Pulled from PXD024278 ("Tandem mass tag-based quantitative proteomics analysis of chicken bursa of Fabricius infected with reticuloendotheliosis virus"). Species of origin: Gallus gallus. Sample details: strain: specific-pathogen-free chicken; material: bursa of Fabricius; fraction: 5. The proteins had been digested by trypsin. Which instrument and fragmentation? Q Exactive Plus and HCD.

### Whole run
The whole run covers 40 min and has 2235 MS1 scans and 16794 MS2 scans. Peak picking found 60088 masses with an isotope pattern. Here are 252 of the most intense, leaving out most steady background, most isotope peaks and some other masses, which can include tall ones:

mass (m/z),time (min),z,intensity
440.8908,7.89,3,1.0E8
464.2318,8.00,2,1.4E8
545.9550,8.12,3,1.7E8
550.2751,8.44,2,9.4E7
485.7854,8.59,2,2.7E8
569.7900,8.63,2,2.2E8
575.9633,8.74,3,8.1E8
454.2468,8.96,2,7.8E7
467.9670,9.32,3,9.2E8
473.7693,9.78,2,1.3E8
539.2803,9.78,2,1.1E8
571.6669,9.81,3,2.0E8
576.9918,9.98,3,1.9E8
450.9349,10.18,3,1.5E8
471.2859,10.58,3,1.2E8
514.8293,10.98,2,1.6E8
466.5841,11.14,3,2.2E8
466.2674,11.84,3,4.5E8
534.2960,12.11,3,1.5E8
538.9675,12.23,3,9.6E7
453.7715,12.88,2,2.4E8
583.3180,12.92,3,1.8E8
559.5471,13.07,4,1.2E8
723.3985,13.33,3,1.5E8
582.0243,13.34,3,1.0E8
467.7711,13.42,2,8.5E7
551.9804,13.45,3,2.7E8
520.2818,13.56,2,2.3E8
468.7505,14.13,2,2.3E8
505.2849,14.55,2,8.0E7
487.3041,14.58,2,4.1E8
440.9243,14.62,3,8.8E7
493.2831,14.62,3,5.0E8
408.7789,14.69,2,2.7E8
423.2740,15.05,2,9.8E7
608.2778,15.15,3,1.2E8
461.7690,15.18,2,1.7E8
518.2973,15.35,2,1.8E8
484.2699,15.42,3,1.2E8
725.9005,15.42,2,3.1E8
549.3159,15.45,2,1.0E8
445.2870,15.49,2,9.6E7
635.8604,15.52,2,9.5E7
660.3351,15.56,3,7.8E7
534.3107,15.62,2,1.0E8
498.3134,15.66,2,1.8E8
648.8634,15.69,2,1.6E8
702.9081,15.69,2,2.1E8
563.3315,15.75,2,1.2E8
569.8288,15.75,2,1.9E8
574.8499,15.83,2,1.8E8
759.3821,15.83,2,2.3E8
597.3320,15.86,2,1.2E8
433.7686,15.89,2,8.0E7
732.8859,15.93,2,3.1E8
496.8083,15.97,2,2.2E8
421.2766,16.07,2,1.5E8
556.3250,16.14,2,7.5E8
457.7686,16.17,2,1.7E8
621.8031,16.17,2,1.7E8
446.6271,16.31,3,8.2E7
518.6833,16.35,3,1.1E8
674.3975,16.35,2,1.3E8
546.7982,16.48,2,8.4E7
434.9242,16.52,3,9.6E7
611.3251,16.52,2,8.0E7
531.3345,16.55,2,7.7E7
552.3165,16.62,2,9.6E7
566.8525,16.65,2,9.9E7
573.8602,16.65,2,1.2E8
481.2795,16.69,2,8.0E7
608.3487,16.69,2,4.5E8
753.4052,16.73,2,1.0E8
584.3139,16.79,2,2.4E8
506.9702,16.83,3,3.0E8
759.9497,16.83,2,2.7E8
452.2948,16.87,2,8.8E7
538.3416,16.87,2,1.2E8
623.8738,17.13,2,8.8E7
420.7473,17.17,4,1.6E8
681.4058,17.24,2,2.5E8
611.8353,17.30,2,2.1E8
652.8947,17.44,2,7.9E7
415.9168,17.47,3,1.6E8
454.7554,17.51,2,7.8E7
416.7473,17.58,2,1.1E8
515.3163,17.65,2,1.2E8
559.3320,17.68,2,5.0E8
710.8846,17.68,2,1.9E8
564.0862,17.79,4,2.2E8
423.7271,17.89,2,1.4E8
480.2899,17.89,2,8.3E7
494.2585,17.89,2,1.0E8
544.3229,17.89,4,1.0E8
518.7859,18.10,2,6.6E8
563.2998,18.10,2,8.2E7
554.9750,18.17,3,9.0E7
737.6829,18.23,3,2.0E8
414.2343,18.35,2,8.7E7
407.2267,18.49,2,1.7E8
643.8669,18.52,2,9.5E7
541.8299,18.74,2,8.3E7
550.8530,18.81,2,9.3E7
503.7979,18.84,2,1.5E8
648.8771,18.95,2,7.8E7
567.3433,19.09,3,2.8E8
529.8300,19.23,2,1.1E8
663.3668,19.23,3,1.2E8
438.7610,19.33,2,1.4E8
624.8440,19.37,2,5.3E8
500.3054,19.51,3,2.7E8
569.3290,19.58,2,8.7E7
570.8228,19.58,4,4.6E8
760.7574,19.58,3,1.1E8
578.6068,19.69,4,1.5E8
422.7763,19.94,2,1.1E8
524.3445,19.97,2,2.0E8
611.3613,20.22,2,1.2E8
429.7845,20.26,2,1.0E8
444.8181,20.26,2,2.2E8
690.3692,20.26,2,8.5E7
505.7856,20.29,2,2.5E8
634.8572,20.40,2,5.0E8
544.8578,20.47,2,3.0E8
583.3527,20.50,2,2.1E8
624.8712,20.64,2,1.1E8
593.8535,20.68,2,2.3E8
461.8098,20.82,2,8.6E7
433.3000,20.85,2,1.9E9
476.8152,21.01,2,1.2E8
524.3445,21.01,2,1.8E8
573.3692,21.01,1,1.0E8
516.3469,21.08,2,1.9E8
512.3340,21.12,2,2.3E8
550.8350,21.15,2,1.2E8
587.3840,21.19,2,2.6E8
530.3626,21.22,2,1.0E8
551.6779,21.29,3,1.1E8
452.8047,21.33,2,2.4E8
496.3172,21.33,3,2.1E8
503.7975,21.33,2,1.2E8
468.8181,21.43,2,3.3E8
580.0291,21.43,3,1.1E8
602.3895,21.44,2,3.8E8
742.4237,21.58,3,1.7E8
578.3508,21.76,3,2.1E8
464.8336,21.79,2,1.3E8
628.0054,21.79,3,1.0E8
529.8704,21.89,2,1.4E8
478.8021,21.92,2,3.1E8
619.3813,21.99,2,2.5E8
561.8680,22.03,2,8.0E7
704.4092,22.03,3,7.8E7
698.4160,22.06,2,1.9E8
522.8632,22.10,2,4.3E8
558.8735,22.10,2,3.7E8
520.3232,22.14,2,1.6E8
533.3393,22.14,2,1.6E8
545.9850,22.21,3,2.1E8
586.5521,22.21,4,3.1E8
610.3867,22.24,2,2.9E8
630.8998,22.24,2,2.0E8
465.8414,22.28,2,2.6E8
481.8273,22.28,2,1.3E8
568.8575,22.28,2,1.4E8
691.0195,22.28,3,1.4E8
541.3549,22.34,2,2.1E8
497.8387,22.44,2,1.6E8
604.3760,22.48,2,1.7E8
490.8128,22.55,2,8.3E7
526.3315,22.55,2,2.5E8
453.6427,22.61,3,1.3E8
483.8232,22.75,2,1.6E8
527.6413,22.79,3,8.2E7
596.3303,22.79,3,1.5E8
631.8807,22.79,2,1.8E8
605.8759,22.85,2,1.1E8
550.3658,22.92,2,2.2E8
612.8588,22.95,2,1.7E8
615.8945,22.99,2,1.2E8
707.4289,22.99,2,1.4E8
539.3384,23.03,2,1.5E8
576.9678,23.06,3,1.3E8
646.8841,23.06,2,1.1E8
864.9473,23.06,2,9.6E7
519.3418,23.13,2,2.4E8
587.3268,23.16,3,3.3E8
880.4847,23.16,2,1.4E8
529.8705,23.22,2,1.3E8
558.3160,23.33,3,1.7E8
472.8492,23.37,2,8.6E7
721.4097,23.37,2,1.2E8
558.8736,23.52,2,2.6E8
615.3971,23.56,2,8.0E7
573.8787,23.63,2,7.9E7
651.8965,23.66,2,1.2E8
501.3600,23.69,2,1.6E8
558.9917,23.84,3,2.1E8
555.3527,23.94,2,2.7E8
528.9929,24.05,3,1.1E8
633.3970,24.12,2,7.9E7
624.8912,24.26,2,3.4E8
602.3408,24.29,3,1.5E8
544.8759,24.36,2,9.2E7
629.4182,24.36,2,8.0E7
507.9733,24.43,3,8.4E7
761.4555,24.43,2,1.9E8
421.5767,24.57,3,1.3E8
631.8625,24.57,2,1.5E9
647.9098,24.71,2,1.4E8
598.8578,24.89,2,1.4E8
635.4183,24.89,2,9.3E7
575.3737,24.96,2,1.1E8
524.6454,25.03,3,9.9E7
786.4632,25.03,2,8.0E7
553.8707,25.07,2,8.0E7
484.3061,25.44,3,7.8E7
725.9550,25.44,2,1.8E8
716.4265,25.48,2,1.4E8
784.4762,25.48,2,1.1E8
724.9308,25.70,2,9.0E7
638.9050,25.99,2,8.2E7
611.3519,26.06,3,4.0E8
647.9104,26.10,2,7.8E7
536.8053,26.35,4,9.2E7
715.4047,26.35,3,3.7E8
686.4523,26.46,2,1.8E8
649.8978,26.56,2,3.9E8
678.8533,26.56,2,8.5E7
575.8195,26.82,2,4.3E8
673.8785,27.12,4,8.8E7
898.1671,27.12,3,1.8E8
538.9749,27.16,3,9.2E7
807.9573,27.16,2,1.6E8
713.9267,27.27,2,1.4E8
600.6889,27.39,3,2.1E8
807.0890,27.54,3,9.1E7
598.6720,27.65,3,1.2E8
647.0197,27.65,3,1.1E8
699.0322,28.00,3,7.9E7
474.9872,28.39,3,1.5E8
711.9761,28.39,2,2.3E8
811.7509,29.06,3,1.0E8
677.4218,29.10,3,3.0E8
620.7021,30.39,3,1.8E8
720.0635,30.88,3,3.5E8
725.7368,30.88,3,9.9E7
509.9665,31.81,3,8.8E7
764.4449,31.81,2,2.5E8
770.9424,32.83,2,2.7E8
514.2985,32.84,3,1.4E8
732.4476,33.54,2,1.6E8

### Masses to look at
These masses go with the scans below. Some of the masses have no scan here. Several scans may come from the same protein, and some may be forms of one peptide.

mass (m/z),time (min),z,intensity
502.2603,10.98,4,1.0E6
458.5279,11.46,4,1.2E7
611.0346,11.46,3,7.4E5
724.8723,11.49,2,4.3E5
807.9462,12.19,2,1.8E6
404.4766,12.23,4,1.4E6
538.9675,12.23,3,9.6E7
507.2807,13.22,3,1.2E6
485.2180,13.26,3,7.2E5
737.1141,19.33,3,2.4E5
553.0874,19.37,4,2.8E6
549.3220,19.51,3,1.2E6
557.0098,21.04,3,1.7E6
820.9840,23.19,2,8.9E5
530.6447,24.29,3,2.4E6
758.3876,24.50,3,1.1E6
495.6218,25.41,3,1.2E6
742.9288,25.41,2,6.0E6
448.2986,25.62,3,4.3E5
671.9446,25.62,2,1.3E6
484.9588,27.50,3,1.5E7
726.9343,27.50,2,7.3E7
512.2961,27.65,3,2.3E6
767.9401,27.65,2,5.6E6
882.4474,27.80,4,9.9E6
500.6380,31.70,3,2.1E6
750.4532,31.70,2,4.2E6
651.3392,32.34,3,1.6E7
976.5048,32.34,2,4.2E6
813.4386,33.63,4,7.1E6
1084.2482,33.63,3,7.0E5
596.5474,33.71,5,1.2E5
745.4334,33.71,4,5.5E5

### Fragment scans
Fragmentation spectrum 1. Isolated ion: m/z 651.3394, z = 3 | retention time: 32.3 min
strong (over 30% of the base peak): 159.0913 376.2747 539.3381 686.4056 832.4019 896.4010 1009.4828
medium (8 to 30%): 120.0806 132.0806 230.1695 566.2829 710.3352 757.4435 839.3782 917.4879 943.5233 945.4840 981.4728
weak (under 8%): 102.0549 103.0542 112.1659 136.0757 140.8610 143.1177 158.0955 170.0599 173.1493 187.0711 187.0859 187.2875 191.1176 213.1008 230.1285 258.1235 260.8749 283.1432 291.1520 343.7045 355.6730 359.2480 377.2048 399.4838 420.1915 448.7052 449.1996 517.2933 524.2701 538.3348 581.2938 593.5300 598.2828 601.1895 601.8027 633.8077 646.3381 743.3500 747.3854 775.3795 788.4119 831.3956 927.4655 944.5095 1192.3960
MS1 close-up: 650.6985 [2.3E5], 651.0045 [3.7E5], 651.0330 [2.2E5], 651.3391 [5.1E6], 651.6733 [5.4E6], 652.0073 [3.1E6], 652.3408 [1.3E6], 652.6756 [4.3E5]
Ions assigned:
y1+: 376.27
y2+: 539.34
y3+: 686.41
y3++: 343.70
y4+: 757.44
y5+: 943.52
b1+: 377.20
b2+: 524.27
b3+: 581.29
b4+: 710.34
b5+: 839.38
b6+: 896.40
b7+: 1009.48
y1-NH3+: 359.25
b3-CH4SO+: 517.29
b4-CH4SO+: 646.34
b5-CH4SO+: 775.38
b6-CH4SO+: 832.40
b7-CH4SO+: 945.48
GE internal: 187.07
WA-CO internal: 230.13
WA internal: 258.12
immonium E: 102.05
immonium F: 120.08
immonium Y: 136.08
immonium W: 159.09
tag ion: 230.17
First choice: [TMT6plex]-M[Oxidation]FGEEGIWAFYK[TMT6plex]
Assignment confidence: 0.99
Protein: Solute carrier family 25 member 3 (SLC25A3, A0A8V0Y9K6)

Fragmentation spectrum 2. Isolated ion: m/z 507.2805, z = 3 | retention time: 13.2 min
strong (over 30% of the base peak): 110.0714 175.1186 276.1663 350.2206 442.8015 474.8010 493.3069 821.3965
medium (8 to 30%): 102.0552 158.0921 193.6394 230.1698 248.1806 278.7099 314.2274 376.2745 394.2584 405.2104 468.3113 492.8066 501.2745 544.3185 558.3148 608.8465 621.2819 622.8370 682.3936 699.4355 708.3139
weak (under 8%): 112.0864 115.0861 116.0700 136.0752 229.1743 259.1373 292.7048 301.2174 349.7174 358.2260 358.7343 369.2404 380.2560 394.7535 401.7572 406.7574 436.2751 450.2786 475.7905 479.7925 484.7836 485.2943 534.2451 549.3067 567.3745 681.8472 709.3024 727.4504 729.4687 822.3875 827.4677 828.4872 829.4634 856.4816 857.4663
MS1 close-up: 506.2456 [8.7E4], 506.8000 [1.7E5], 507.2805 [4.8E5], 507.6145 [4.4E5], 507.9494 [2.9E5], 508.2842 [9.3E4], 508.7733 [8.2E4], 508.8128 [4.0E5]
Ions assigned:
y1+: 175.12
y2+: 276.17
y3+: 405.21
y4+: 534.25
y5+: 621.28
y6+: 708.31
y7+: 821.40
b1++: 193.64
b3++: 292.70
b4+: 699.44
b4++: 350.22
b6++: 450.28
b8++: 558.31
b9++: 622.84
y1-NH3+: 158.09
y2-NH3+: 259.14
b2-NH3+: 468.31
b3-NH3+: 567.37
b8-H2O++: 549.31
precursor-H2O+++: 501.27
immonium E: 102.06
immonium R-NH3: 112.09
tag ion: 230.17
First choice: [TMT6plex]-RVVDLSSEETR
Assignment confidence: 0.99
Protein: Solute carrier family 7 member 3 (SLC7A3, A0A8V0Z7S6)

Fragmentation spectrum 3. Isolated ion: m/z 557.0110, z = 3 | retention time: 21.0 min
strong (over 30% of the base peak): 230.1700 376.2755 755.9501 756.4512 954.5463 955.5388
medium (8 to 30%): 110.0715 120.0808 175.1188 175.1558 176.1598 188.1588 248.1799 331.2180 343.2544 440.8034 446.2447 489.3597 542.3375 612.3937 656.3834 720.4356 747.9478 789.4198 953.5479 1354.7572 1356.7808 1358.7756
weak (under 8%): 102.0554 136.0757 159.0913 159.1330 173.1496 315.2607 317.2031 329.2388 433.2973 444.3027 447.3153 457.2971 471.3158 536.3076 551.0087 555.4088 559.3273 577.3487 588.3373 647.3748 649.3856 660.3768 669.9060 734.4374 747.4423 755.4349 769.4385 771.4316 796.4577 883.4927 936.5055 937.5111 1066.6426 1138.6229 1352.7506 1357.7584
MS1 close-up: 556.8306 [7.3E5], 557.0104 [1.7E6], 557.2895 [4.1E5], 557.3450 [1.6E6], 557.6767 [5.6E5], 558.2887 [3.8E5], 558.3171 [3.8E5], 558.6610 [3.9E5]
Ions assigned:
y1+: 376.28
y3++: 440.80
y6++: 612.39
y7++: 669.91
b1+: 331.22
b2+: 446.24
b3+: 559.33
b4+: 660.38
b5+: 789.42
b7++: 647.37
precursor-H2O+++: 551.01
immonium E: 102.06
immonium F: 120.08
tag ion: 230.17
First choice: [TMT6plex]-TDLTEFK[TMT6plex]K[TMT6plex]
Assignment confidence: 0.99
Protein: Protein phosphatase 1F (PPM1F, A0A8V0ZS02)

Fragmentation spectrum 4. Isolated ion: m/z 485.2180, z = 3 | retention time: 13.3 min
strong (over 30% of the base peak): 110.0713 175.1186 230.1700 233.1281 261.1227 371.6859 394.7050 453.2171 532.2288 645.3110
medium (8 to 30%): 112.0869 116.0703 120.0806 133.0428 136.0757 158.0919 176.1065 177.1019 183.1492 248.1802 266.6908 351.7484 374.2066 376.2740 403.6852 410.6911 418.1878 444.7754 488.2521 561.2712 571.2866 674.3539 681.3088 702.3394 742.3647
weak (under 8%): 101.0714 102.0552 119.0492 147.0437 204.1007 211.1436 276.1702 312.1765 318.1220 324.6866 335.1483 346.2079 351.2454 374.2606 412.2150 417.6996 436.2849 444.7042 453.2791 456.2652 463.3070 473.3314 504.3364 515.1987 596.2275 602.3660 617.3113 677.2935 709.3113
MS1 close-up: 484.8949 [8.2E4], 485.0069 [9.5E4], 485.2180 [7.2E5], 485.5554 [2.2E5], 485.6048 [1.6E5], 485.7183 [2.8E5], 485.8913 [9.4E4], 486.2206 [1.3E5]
Ions assigned: none made
First choice: not identified

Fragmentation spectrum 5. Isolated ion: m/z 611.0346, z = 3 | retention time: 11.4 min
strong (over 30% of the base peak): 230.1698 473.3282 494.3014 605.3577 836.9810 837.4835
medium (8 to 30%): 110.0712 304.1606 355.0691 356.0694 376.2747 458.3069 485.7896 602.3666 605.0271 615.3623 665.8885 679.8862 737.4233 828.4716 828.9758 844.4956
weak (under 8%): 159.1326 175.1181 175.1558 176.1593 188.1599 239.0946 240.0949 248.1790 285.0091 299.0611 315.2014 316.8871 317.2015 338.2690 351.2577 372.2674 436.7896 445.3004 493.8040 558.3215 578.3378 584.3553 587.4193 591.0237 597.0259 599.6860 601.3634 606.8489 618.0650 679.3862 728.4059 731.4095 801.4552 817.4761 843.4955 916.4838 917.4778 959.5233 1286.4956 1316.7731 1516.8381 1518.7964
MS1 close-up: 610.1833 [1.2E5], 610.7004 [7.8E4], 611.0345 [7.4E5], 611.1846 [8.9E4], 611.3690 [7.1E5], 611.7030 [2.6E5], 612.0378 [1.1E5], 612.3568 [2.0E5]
Ions assigned:
y1+: 376.27
y2+: 473.33
y3+: 602.37
y4+: 731.41
y5+: 844.50
y6+: 959.52
b1+: 587.42
b2++: 372.27
b3++: 436.79
b4++: 494.30
b6++: 615.36
b7++: 679.89
b8++: 728.41
y3-H2O+: 584.36
b4-NH3++: 485.79
b6-NH3++: 606.85
precursor-H2O+++: 605.03
precursor-NH3+++: 605.36
tag ion: 230.17
First choice: [TMT6plex]-K[TMT6plex]REDIEEPK[TMT6plex]
Assignment confidence: 0.99
Protein: Caspase-8 (CASP8, A0A8V0ZVJ3)

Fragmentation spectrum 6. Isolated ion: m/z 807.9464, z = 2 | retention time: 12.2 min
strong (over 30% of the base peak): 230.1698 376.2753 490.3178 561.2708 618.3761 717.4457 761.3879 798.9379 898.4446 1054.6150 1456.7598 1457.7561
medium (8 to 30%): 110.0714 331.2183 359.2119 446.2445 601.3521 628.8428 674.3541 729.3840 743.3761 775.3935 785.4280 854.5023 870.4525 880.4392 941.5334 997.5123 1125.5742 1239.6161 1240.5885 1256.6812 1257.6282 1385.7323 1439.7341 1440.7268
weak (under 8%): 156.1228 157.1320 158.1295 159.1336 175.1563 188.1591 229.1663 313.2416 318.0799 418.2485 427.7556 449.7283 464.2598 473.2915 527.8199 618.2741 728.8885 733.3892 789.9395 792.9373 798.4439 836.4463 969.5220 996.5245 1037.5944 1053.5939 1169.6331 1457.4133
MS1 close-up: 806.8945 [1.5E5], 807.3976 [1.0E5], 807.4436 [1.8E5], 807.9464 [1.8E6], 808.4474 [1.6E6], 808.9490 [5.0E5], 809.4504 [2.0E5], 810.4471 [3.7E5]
Ions assigned:
y1+: 376.28
y2+: 490.32
y3+: 618.38
y4+: 717.45
y5+: 854.50
y5++: 427.76
y6+: 941.53
y7+: 1054.62
y9+: 1256.68
y9++: 628.84
b1+: 359.21
b2+: 446.24
b3+: 561.27
b4+: 674.35
b5+: 761.39
b6+: 898.44
b6++: 449.73
b7+: 997.51
b8+: 1125.57
b9+: 1239.62
y2-NH3+: 473.29
y3-NH3+: 601.35
y7-NH3+: 1037.59
b5-H2O+: 743.38
b6-H2O+: 880.44
a1+: 331.22
a2+: 418.25
a5+: 733.39
a6+: 870.45
a7+: 969.52
precursor-H2O++: 798.94
immonium H: 110.07
tag ion: 230.17
First choice: [TMT6plex]-ESDLSHVQNK[TMT6plex]
Assignment confidence: 0.99
Protein: Heterogeneous nuclear ribonucleoprotein R (HNRNPR, A0A8V0YGA1)

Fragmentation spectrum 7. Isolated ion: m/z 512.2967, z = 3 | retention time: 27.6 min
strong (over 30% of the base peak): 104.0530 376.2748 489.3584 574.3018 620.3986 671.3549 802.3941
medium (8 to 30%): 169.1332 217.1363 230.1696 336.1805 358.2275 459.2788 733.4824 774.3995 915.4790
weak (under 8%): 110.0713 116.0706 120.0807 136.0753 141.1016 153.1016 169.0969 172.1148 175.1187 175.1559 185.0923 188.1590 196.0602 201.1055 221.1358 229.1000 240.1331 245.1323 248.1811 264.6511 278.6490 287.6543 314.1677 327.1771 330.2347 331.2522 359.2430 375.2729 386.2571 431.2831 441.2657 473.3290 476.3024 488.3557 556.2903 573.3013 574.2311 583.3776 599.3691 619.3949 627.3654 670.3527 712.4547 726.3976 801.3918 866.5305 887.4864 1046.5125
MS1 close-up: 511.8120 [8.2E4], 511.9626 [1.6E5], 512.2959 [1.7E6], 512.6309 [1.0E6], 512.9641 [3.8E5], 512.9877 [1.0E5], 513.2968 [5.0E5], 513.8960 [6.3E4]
Ions assigned:
y1+: 376.27
y2+: 489.36
y3+: 620.40
y4+: 733.48
b1+: 358.23
b2+: 459.28
b3+: 574.30
b4+: 671.35
b5+: 802.39
b6+: 915.48
b7+: 1046.51
b2-H2O+: 441.27
b3-H2O+: 556.29
a1+: 330.23
a2+: 431.28
a5+: 774.40
a6+: 887.49
PM-CO internal: 201.11
MI-CO internal: 217.14
PM internal: 229.10
MI internal: 245.13
immonium M: 104.05
tag ion: 230.17
First choice: [TMT6plex]-QTDPMIMLK[TMT6plex]
Assignment confidence: 0.99
Protein: WD40 repeat-containing protein SMU1 (SMU1, Q5ZME8)

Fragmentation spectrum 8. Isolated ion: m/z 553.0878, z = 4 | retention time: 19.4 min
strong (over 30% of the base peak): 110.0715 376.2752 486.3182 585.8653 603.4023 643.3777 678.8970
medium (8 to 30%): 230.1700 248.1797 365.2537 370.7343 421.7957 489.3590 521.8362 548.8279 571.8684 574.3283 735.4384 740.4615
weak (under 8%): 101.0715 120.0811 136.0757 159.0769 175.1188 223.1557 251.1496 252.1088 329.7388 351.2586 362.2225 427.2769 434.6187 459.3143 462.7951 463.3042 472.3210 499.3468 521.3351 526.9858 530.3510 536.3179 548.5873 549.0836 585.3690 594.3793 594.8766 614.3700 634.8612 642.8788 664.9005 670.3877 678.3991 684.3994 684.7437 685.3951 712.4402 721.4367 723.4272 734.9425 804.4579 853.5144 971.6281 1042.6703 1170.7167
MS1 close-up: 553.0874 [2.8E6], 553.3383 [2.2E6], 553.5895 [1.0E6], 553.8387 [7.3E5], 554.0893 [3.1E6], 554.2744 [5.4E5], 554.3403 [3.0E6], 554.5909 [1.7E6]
Ions assigned:
y1+: 376.28
y2+: 489.36
y3+: 603.40
y4+: 740.46
y4++: 370.73
y5++: 427.28
y6++: 462.80
b2++: 329.74
b3++: 365.25
b4++: 421.80
b5+: 971.63
b5++: 486.32
b6+: 1042.67
b6++: 521.84
b7+: 1170.72
b7++: 585.87
b8++: 643.38
b9++: 678.90
b10++: 735.44
b11+++: 536.32
b12+++: 574.33
y4-NH3+: 723.43
y4-NH3++: 362.22
b8-NH3++: 634.86
b9-NH3++: 670.39
precursor-H2O++++: 548.59
precursor-NH3++++: 548.83
LH-CO internal: 223.16
LH internal: 251.15
HN internal: 252.11
immonium Q: 101.07
immonium H: 110.07
tag ion: 230.17
precursor-NH3++++ isotope: 549.08
First choice: [TMT6plex]-K[TMT6plex]AALEAQN[Deamidated]ALHNIK[TMT6plex]
Assignment confidence: 0.99
Protein: CUGBP Elav-like family member 2 (CELF2, Q7T2T1)

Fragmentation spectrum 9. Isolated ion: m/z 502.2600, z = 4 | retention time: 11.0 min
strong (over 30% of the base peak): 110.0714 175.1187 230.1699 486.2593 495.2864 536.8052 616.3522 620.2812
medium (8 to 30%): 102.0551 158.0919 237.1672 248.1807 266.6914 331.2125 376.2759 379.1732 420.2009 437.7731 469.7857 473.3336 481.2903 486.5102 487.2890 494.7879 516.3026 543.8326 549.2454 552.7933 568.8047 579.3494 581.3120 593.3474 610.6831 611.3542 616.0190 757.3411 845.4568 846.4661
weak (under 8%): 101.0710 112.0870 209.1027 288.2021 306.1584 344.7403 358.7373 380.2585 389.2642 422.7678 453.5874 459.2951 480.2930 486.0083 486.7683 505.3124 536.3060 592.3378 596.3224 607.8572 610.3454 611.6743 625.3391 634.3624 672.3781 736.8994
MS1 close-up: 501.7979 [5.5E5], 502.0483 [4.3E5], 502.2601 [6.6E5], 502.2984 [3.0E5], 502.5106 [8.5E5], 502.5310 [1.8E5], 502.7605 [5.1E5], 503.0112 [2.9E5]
Ions assigned:
y1+: 175.12
y2+: 306.16
y3+: 420.20
y4+: 549.25
y5+: 620.28
y6+: 757.34
y6++: 379.17
b2++: 344.74
b3++: 380.26
b4++: 437.77
b5++: 495.29
b6++: 568.80
b7++: 625.34
y1-NH3+: 158.09
b5-NH3++: 486.77
precursor-CH4SO++++: 486.26
HA internal: 209.10
immonium E: 102.06
immonium H: 110.07
immonium R-NH3: 112.09
tag ion: 230.17
precursor-CH4SO++++ isotope: 486.51
First choice: [TMT6plex]-K[TMT6plex]TAN[Deamidated]DM[Oxidation]IHAENMR
Assignment confidence: 0.98
Protein: Moesin (MSN, A0A1D5NYK7)

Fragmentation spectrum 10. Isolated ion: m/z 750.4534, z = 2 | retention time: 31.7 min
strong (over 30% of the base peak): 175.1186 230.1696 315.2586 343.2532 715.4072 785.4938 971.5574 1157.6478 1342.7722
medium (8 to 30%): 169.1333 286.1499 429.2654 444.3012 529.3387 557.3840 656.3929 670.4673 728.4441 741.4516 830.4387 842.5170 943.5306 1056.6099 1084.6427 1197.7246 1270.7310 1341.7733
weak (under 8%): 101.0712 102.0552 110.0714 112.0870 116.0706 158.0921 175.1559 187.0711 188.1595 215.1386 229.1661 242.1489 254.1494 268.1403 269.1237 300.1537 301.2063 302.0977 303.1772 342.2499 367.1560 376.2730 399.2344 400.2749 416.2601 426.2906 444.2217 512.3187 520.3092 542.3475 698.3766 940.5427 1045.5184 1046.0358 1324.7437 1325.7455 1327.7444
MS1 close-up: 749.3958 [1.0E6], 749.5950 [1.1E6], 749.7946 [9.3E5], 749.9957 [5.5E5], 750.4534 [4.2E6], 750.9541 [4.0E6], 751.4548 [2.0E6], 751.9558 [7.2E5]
Ions assigned:
y1+: 175.12
y2+: 303.18
y3+: 416.26
y4+: 529.34
y6+: 715.41
y7+: 830.44
y9+: 1056.61
y10+: 1157.65
b1+: 343.25
b2+: 444.30
b3+: 557.38
b4+: 670.47
b5+: 785.49
b6+: 842.52
b7+: 971.56
b8+: 1084.64
b9+: 1197.72
y1-NH3+: 158.09
y2-NH3+: 286.15
y3-NH3+: 399.23
y4-NH3+: 512.32
y6-NH3+: 698.38
b2-H2O+: 426.29
a1+: 315.26
precursor-H2O++: 741.45
GE internal: 187.07
TL internal: 215.14
LQ internal: 242.15
GEL internal: 300.15
DGE internal: 302.10
immonium Q: 101.07
immonium E: 102.06
immonium R-NH3: 112.09
tag ion: 230.17
First choice: [TMT6plex]-LTLLDGELLQR
Assignment confidence: 0.99
Protein: Protein phosphatase 1F (PPM1F, A0A8V0ZS02)

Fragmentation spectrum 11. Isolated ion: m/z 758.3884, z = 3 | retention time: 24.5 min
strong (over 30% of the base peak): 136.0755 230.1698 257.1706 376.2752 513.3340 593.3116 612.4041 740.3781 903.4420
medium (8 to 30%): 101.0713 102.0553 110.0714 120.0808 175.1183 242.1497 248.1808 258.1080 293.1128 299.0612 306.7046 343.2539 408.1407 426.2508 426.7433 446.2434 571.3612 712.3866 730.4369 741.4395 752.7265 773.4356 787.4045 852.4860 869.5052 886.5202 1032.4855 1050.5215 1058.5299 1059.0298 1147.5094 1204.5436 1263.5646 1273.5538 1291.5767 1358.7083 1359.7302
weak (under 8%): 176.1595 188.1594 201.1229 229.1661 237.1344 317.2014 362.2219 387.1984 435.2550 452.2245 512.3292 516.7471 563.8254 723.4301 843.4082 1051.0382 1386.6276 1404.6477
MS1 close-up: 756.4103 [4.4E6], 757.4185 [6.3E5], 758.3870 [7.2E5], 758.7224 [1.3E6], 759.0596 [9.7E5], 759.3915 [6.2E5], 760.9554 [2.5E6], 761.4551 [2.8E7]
Ions assigned:
y1+: 376.28
y2+: 513.33
y2++: 257.17
y3+: 612.40
y3++: 306.70
y4+: 741.44
y5+: 869.51
y5++: 435.26
y8++: 563.83
b1+: 317.20
b2+: 446.24
b3+: 593.31
b4+: 740.38
b5+: 903.44
b6+: 1032.49
b7+: 1147.51
b8+: 1204.54
b9+: 1291.58
b10+: 1404.65
y4-H2O+: 723.43
y4-H2O++: 362.22
y5-H2O++: 426.25
y5-NH3++: 426.74
b9-H2O+: 1273.55
b10-H2O+: 1386.63
a4+: 712.39
a9+: 1263.56
SL internal: 201.12
VH internal: 237.13
LQ internal: 242.15
QE internal: 258.11
YE internal: 293.11
YED internal: 408.14
immonium Q: 101.07
immonium E: 102.06
immonium H: 110.07
immonium F: 120.08
immonium Y: 136.08
tag ion: 230.17
First choice: [TMT6plex]-SEFFYEDGSLQEVHK[TMT6plex]
Assignment confidence: 0.99
Protein: BRCA1-A complex subunit Abraxas 1 (ABRAXAS1, Q5ZHS0)

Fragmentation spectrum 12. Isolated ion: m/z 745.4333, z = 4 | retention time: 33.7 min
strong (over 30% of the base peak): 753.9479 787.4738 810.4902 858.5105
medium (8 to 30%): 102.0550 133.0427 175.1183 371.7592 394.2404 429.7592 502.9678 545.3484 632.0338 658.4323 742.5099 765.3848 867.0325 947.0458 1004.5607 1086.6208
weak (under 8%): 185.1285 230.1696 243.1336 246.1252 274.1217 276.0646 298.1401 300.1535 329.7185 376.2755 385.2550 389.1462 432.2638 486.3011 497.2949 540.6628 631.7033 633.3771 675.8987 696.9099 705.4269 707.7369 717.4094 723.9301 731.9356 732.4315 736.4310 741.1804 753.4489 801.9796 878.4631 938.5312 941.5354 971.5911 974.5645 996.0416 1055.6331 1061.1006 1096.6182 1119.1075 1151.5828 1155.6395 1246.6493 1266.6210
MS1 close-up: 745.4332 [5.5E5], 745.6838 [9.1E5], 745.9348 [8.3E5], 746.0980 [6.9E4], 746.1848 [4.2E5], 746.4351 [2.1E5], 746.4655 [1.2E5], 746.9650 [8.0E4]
Ions assigned:
y1+: 175.12
y3+: 385.26
y4+: 742.51
y4++: 371.76
y7+: 1055.63
y10++: 705.43
y11++: 753.95
y11+++: 502.97
y12++: 810.49
y12+++: 540.66
y13++: 867.03
y14++: 947.05
y14+++: 631.70
y15++: 1004.56
y16++: 1061.10
y16+++: 707.74
y17++: 1096.62
b2+: 432.26
b3+: 545.35
b4+: 658.43
b5+: 787.47
b6+: 858.51
b7+: 971.59
b8+: 1086.62
b9+: 1246.65
b18++: 1119.11
y10-NH3++: 696.91
y12-NH3++: 801.98
y14-NH3++: 938.53
y15-NH3++: 996.04
precursor-NH3++++: 741.18
AL internal: 185.13
LE internal: 243.13
C[Carbamidomethyl]I-CO internal: 246.13
C[Carbamidomethyl]I internal: 274.12
DC[Carbamidomethyl] internal: 276.06
ALD internal: 300.15
LDC[Carbamidomethyl] internal: 389.15
immonium E: 102.06
immonium C(cam): 133.04
tag ion: 230.17
y14+++ isotope: 632.03
First choice: [TMT6plex]-TTLLEALDC[Carbamidomethyl]ILPPTRPTDK[TMT6plex]PLR
Assignment confidence: 0.99
Protein: Elongation factor 1-alpha 1 (EEF1A, Q90835)

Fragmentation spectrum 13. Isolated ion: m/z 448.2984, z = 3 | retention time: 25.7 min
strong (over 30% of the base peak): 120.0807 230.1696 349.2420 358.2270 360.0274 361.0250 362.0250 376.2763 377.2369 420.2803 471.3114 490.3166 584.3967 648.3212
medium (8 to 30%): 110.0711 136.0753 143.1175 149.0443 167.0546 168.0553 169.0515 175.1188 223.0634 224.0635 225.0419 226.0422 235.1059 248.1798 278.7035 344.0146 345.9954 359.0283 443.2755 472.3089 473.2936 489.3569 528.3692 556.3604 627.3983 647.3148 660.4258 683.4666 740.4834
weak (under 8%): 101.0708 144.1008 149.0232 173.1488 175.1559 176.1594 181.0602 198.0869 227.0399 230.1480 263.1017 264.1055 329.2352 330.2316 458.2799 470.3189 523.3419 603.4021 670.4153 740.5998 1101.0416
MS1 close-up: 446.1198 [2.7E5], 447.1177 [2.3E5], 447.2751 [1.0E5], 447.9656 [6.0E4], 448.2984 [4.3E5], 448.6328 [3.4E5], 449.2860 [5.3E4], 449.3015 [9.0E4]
Ions assigned:
y1+: 376.28
y2+: 490.32
y3+: 603.40
y4+: 660.43
b1+: 358.23
b2+: 471.31
b3+: 584.40
b4+: 683.47
b5+: 740.48
y2-H2O+: 472.31
y2-NH3+: 473.29
a1+: 330.23
immonium Q: 101.07
tag ion: 230.17
First choice: [TMT6plex]-QLIVGINK[TMT6plex]
Assignment confidence: 0.99
Protein: a variant or close relative of Elongation factor 1-alpha 1 (EEF1A, Q90835)

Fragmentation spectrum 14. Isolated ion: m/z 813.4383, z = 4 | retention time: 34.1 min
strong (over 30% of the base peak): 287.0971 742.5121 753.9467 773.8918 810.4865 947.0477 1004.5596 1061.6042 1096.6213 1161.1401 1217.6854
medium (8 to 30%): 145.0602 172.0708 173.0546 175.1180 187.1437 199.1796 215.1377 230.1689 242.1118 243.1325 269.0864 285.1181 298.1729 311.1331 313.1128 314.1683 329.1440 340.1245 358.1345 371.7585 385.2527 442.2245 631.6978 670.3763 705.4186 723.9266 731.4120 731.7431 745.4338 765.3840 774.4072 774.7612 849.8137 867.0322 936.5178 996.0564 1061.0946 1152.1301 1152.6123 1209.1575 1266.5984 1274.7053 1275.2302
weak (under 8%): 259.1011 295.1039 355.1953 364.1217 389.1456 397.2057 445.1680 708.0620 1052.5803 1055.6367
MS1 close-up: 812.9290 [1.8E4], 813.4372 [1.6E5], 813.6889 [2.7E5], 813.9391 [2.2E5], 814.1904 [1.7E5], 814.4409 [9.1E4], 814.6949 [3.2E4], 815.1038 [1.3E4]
Compared with scan 12, this peptide measures about 272.02 Da heavier. The peaks in common include scan 12's y11++, y12++, y13++, y14++, y14+++, y15++, y16++ and y17++.
Ions assigned:
y1+: 175.12
y3+: 385.25
y4+: 742.51
y4++: 371.76
y7+: 1055.64
y10++: 705.42
y11++: 753.95
y12++: 810.49
y13++: 867.03
y14++: 947.05
y14+++: 631.70
y15++: 1004.56
y16++: 1061.09
y17++: 1096.62
y17+++: 731.41
y18++: 1161.14
y19++: 1217.69
y20+++: 849.81
b2+: 173.05
b3+: 287.10
b4+: 358.13
b5+: 445.17
y11-NH3++: 745.43
y15-NH3++: 996.06
y16-NH3++: 1052.58
y18-H2O++: 1152.13
y18-NH3++: 1152.61
y19-NH3++: 1209.16
b3-H2O+: 269.09
b4-H2O+: 340.12
a2+: 145.06
a3+: 259.10
GN internal: 172.07
TL-CO internal: 187.14
TL internal: 215.14
LE internal: 243.13
LEA internal: 314.17
LDC[Carbamidomethyl] internal: 389.15
tag ion: 230.17
y17+++ isotope: 731.74
y16++ isotope: 1061.60
First choice: DGNASGTTLLEALDC[Carbamidomethyl]ILPPTRPTDK[TMT6plex]PLR
Assignment confidence: 0.99
Protein: Elongation factor 1-alpha 1 (EEF1A, Q90835)

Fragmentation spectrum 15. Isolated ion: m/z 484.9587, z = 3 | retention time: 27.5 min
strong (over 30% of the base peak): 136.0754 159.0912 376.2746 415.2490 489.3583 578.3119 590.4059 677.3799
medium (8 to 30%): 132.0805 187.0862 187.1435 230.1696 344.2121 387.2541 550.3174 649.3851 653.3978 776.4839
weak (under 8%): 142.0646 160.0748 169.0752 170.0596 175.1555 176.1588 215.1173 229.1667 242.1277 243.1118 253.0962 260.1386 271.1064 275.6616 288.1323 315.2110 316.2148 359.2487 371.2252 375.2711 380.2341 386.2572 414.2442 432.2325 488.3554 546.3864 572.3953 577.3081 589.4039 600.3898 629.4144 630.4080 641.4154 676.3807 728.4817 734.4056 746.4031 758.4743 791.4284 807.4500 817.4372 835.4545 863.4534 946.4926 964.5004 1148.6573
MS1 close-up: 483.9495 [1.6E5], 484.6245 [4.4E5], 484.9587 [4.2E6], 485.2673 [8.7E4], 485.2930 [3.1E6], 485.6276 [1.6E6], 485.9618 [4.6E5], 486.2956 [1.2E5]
Ions assigned:
y1+: 376.27
y2+: 489.36
y3+: 590.41
y4+: 776.48
b1+: 344.21
b2+: 415.25
b3+: 578.31
b4+: 677.38
b5+: 863.45
b6+: 964.50
y1-NH3+: 359.25
y3-H2O+: 572.40
y4-H2O+: 758.47
y4-NH3++: 380.23
b6-H2O+: 946.49
a1+: 316.21
a2+: 387.25
a3+: 550.32
a4+: 649.39
WT-CO internal: 260.14
WT internal: 288.13
immonium Y: 136.08
immonium W: 159.09
tag ion: 230.17
First choice: [TMT6plex]-NAYVWTLK[TMT6plex]
Assignment confidence: 0.99
Protein: Actin related protein 2/3 complex subunit 1B (ARPC1B, A0A8V0ZJA4)

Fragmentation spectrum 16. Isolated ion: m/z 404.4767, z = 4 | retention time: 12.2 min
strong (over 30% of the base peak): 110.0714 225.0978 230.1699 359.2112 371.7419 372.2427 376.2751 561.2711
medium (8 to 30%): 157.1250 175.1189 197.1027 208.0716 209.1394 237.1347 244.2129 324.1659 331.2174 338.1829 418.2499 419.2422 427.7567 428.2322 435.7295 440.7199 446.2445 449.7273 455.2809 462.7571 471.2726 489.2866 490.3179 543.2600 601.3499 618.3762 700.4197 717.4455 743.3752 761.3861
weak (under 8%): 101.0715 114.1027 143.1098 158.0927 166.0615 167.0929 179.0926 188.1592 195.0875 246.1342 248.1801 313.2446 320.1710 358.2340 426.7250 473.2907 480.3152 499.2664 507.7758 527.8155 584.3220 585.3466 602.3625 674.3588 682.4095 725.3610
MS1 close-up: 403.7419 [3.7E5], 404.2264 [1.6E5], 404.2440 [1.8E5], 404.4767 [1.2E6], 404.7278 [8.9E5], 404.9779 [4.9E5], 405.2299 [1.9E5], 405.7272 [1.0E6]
Same neutral mass as scan 6, in a different charge state and at about the same time. Shared peaks include scan 6's b4+, b5+, b6++, y1+, y2+, y3+, y4+ and y5++.
Ions assigned:
y1+: 376.28
y2+: 490.32
y3+: 618.38
y4+: 717.45
y5++: 427.76
y6++: 471.27
y7++: 527.82
b1+: 359.21
b2+: 446.24
b3+: 561.27
b4+: 674.36
b5+: 761.39
b6++: 449.73
b7++: 499.27
y2-NH3+: 473.29
y3-NH3+: 601.35
y4-NH3+: 700.42
y5-NH3++: 419.24
y6-NH3++: 462.76
b2-H2O+: 428.23
b3-H2O+: 543.26
b5-H2O+: 743.38
b6-H2O++: 440.72
a1+: 331.22
a2+: 418.25
SH-CO internal: 197.10
HV-CO internal: 209.14
SH internal: 225.10
HV internal: 237.13
LSH-H2O internal: 320.17
SHV internal: 324.17
LSH internal: 338.18
immonium Q: 101.07
immonium H: 110.07
tag ion: 230.17
First choice: [TMT6plex]-ESDLSHVQNK[TMT6plex]
Assignment confidence: 0.99
Protein: Heterogeneous nuclear ribonucleoprotein R (HNRNPR, A0A8V0YGA1)

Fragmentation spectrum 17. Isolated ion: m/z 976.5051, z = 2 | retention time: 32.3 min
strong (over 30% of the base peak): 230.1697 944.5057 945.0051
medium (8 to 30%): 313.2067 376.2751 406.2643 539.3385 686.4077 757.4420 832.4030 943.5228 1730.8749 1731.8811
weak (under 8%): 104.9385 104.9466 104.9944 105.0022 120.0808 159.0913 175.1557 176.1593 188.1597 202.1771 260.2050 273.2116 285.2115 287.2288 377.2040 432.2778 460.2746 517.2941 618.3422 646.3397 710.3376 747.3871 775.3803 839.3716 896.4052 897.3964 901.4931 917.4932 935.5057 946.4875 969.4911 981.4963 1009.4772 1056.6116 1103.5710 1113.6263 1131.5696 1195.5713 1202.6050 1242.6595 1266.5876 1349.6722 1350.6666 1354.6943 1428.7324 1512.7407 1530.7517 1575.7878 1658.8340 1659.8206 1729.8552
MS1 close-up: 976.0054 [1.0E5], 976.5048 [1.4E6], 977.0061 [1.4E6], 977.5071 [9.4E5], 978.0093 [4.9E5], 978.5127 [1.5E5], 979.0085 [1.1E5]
The same neutral mass as scan 1, in a different charge state and at about the same time. Recurring here: scan 1's b5+, b6+, b7+, y1+, y2+, y3+, y4+ and y5+.
Ions assigned:
y1+: 376.28
y2+: 539.34
y3+: 686.41
y4+: 757.44
y5+: 943.52
y6+: 1056.61
y7+: 1113.63
y8+: 1242.66
y10+: 1428.73
y11+: 1575.79
b1+: 377.20
b4+: 710.34
b5+: 839.37
b6+: 896.41
b7+: 1009.48
b8+: 1195.57
b9+: 1266.59
y9-NH3+: 1354.69
b2-CH4SO+: 460.27
b3-CH4SO+: 517.29
b4-CH4SO+: 646.34
b5-CH4SO+: 775.38
b6-CH4SO+: 832.40
b8-CH4SO+: 1131.57
b9-CH4SO+: 1202.61
b10-CH4SO+: 1349.67
b11-CH4SO+: 1512.74
precursor-CH4SO++: 944.51
immonium F: 120.08
immonium W: 159.09
tag ion: 230.17
precursor-CH4SO++ isotope: 945.01
b10-CH4SO+ isotope: 1350.67
First choice: [TMT6plex]-M[Oxidation]FGEEGIWAFYK[TMT6plex]
Assignment confidence: 0.99
Protein: Solute carrier family 25 member 3 (SLC25A3, A0A8V0Y9K6)

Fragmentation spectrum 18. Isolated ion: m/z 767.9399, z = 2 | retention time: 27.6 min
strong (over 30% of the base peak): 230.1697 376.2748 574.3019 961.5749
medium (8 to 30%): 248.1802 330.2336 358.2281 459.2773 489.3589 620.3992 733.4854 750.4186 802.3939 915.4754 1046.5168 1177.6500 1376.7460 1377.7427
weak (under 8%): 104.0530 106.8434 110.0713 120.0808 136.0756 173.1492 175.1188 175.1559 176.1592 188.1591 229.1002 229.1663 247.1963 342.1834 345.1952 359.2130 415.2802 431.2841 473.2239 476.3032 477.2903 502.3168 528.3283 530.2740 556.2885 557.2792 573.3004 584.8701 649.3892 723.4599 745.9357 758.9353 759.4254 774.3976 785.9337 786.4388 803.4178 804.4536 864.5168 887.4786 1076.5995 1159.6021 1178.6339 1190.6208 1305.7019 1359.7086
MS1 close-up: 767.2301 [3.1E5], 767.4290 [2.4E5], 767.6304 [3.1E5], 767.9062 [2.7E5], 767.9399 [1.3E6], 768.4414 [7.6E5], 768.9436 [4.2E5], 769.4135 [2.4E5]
Same neutral mass as scan 7, in a different charge state and at about the same time. Recurring here: scan 7's b3+, b5+, b6+, b7+, y1+, y2+, y3+ and y4+.
Ions assigned:
y1+: 376.27
y2+: 489.36
y3+: 620.40
y4+: 733.49
y5+: 864.52
y6+: 961.57
y7+: 1076.60
y8+: 1177.65
b1+: 358.23
b2+: 459.28
b3+: 574.30
b5+: 802.39
b6+: 915.48
b7+: 1046.52
b8+: 1159.60
b3-H2O+: 556.29
b3-NH3+: 557.28
a1+: 330.23
a2+: 431.28
a5+: 774.40
a6+: 887.48
precursor-H2O++: 758.94
precursor-NH3++: 759.43
PM internal: 229.10
PMI internal: 342.18
PMIM internal: 473.22
immonium M: 104.05
tag ion: 230.17
First choice: [TMT6plex]-QTDPMIMLK[TMT6plex]
Assignment confidence: 0.99
Protein: WD40 repeat-containing protein SMU1 (SMU1, Q5ZME8)

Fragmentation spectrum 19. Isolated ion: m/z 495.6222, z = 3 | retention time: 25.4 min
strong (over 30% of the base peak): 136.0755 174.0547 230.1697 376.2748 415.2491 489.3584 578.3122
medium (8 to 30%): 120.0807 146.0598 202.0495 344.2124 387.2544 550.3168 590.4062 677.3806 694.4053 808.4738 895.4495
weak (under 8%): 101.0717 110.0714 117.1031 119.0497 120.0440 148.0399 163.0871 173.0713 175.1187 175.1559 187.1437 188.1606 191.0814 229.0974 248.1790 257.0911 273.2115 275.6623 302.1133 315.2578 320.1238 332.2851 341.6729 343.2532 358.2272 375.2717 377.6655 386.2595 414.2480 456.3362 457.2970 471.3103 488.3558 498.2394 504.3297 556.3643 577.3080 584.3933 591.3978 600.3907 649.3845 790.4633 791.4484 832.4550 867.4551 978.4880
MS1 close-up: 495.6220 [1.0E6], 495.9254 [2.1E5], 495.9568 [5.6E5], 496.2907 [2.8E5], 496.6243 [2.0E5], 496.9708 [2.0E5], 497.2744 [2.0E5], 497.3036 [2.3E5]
Compared with scan 15, the neutral mass is about 31.99 Da heavier. Recurring here: that scan's b1+, b2+, b3+, b4+, y1+, y2+ and y3+. Moved by the same mass: that scan's b5+ to 895.45, y4+ to 808.47.
Ions assigned:
y1+: 376.27
y2+: 489.36
y3+: 590.41
y4+: 808.47
b1+: 344.21
b2+: 415.25
b3+: 578.31
b4+: 677.38
b5+: 895.45
y4-H2O+: 790.46
y4-NH3+: 791.45
b6-H2O+: 978.49
a2+: 387.25
a3+: 550.32
a4+: 649.38
a5+: 867.46
W[Dioxidation]T-H2O internal: 302.11
W[Dioxidation]T internal: 320.12
immonium Y: 136.08
tag ion: 230.17
First choice: [TMT6plex]-NAYVW[Dioxidation]TLK[TMT6plex]
Assignment confidence: 0.90
Protein: Actin related protein 2/3 complex subunit 1B (ARPC1B, A0A8V0ZJA4)

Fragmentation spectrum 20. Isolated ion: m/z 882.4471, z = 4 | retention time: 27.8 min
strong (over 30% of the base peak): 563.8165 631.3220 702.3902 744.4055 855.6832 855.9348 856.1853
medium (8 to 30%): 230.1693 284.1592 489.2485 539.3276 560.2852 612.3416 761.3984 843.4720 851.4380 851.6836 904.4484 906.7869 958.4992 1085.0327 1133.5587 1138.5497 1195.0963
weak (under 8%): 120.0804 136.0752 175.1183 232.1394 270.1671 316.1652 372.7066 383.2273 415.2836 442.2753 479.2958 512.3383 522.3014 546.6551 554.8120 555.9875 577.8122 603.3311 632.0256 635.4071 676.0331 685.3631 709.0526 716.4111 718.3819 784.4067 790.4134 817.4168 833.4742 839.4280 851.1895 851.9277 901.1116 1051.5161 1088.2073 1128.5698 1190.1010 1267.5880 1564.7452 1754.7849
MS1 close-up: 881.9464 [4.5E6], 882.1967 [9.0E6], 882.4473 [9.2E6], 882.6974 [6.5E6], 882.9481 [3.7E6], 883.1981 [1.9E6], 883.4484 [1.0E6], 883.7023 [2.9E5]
Ions assigned:
y1+: 175.12
y2+: 232.14
y4+: 442.28
y5+: 539.33
y5++: 270.17
y6+: 702.39
b3+: 489.25
b4+: 560.29
b5+: 631.32
b6+: 744.41
b7+: 843.47
y5-NH3+: 522.30
y6-NH3+: 685.36
y10-H2O+: 1133.56
a5+: 603.33
a6+: 716.41
PGK[TMT6plex] internal: 512.34
immonium F: 120.08
immonium Y: 136.08
tag ion: 230.17
First choice: [TMT6plex]-SGDAAIVEM[Oxidation]IPGK[TMT6plex]PM[Oxidation]C[Carbamidomethyl]VESFSQYPPLGR
Assignment confidence: 0.90
Protein: a variant or close relative of Elongation factor 1-alpha 1 (EEF1A, Q90835)

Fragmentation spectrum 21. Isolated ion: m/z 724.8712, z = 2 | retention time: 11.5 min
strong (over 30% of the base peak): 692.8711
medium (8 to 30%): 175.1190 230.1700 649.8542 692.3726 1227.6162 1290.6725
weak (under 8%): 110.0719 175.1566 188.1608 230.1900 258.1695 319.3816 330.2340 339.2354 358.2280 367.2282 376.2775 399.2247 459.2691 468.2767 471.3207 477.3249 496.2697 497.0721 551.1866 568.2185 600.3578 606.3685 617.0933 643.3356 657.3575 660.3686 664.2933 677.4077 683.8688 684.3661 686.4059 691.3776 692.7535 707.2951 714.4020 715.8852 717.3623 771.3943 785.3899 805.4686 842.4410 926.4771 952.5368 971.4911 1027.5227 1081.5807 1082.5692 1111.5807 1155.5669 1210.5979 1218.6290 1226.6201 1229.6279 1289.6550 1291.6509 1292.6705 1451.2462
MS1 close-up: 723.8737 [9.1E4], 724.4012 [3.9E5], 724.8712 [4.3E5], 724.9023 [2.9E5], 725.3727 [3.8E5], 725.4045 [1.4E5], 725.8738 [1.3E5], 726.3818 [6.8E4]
Ions assigned:
y1+: 175.12
y4+: 459.27
b1+: 358.23
b2+: 471.32
b3+: 600.36
b4+: 714.40
y7-CH4SO+: 785.39
y9-CH4SO+: 1027.52
b6-CH4SO+: 926.48
a1+: 330.23
a4+: 686.41
precursor-CH4SO++: 692.87
tag ion: 230.17
First choice: [TMT6plex]-QLENM[Oxidation]EANVR
Assignment confidence: 0.90
Protein: Cyclin T1 (CCNT1, A0A8V0ZR75)
Probable co-eluting peptide: [TMT6plex]-HEFQAETK[TMT6plex]/2 at m/z 724.40, with y1+ 376.28, y2+ 477.32, b2+ 496.27, y3+ 606.37, y4+ 677.41, y5+ 805.47, b5+ 842.44, y6+ 952.54, y7+ 1081.58

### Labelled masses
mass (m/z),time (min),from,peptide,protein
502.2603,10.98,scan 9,[TMT6plex]-K[TMT6plex]TAN[Deamidated]DM[Oxidation]IHAENMR,MSN
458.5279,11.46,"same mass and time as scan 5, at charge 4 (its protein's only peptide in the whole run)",[TMT6plex]-K[TMT6plex]REDIEEPK[TMT6plex],CASP8 (rests on one peptide)
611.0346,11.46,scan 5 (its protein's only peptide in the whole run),[TMT6plex]-K[TMT6plex]REDIEEPK[TMT6plex],CASP8 (rests on one peptide)
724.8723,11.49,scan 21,[TMT6plex]-QLENM[Oxidation]EANVR,CCNT1
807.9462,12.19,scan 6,[TMT6plex]-ESDLSHVQNK[TMT6plex],HNRNPR
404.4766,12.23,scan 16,[TMT6plex]-ESDLSHVQNK[TMT6plex],HNRNPR
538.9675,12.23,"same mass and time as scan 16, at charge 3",[TMT6plex]-ESDLSHVQNK[TMT6plex],HNRNPR
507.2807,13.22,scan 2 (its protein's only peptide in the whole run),[TMT6plex]-RVVDLSSEETR,SLC7A3 (rests on one peptide)
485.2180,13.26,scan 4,no label,-
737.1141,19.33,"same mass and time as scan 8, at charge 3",[TMT6plex]-K[TMT6plex]AALEAQN[Deamidated]ALHNIK[TMT6plex],CELF2
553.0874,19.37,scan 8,[TMT6plex]-K[TMT6plex]AALEAQN[Deamidated]ALHNIK[TMT6plex],CELF2
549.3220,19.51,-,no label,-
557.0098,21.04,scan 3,[TMT6plex]-TDLTEFK[TMT6plex]K[TMT6plex],PPM1F
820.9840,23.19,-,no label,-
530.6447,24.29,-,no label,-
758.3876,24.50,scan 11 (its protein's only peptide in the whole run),[TMT6plex]-SEFFYEDGSLQEVHK[TMT6plex],ABRAXAS1 (rests on one peptide)
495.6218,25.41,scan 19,[TMT6plex]-NAYVW[Dioxidation]TLK[TMT6plex],ARPC1B
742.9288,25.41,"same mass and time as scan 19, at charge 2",[TMT6plex]-NAYVW[Dioxidation]TLK[TMT6plex],ARPC1B
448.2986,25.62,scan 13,[TMT6plex]-QLIVGINK[TMT6plex],a variant or close relative of EEF1A
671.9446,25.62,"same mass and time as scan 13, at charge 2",[TMT6plex]-QLIVGINK[TMT6plex],a variant or close relative of EEF1A
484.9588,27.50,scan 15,[TMT6plex]-NAYVWTLK[TMT6plex],ARPC1B
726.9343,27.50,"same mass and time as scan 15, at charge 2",[TMT6plex]-NAYVWTLK[TMT6plex],ARPC1B
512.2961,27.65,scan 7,[TMT6plex]-QTDPMIMLK[TMT6plex],SMU1
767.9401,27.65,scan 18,[TMT6plex]-QTDPMIMLK[TMT6plex],SMU1
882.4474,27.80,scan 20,[TMT6plex]-SGDAAIVEM[Oxidation]IPGK[TMT6plex]PM[Oxidation]C[Carbamidomethyl]VESFSQYPPLGR,a variant or close relative of EEF1A
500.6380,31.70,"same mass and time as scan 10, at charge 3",[TMT6plex]-LTLLDGELLQR,PPM1F
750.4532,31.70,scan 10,[TMT6plex]-LTLLDGELLQR,PPM1F
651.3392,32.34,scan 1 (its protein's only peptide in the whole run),[TMT6plex]-M[Oxidation]FGEEGIWAFYK[TMT6plex],SLC25A3 (rests on one peptide)
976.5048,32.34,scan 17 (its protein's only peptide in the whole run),[TMT6plex]-M[Oxidation]FGEEGIWAFYK[TMT6plex],SLC25A3 (rests on one peptide)
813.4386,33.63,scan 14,DGNASGTTLLEALDC[Carbamidomethyl]ILPPTRPTDK[TMT6plex]PLR,EEF1A
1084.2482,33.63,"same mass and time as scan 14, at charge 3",DGNASGTTLLEALDC[Carbamidomethyl]ILPPTRPTDK[TMT6plex]PLR,EEF1A
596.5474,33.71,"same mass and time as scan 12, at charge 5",[TMT6plex]-TTLLEALDC[Carbamidomethyl]ILPPTRPTDK[TMT6plex]PLR,EEF1A
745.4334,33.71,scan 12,[TMT6plex]-TTLLEALDC[Carbamidomethyl]ILPPTRPTDK[TMT6plex]PLR,EEF1A

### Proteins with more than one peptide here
- Scans 3 and 10: 2 peptides of Protein phosphatase 1F (PPM1F, A0A8V0ZS02). These scans cover residues 81-88 and 102-112 of its 436 residues.
- Scans 12, 13, 14 and 20: 4 peptides of Elongation factor 1-alpha 1 (EEF1A, Q90835) or of its close relatives.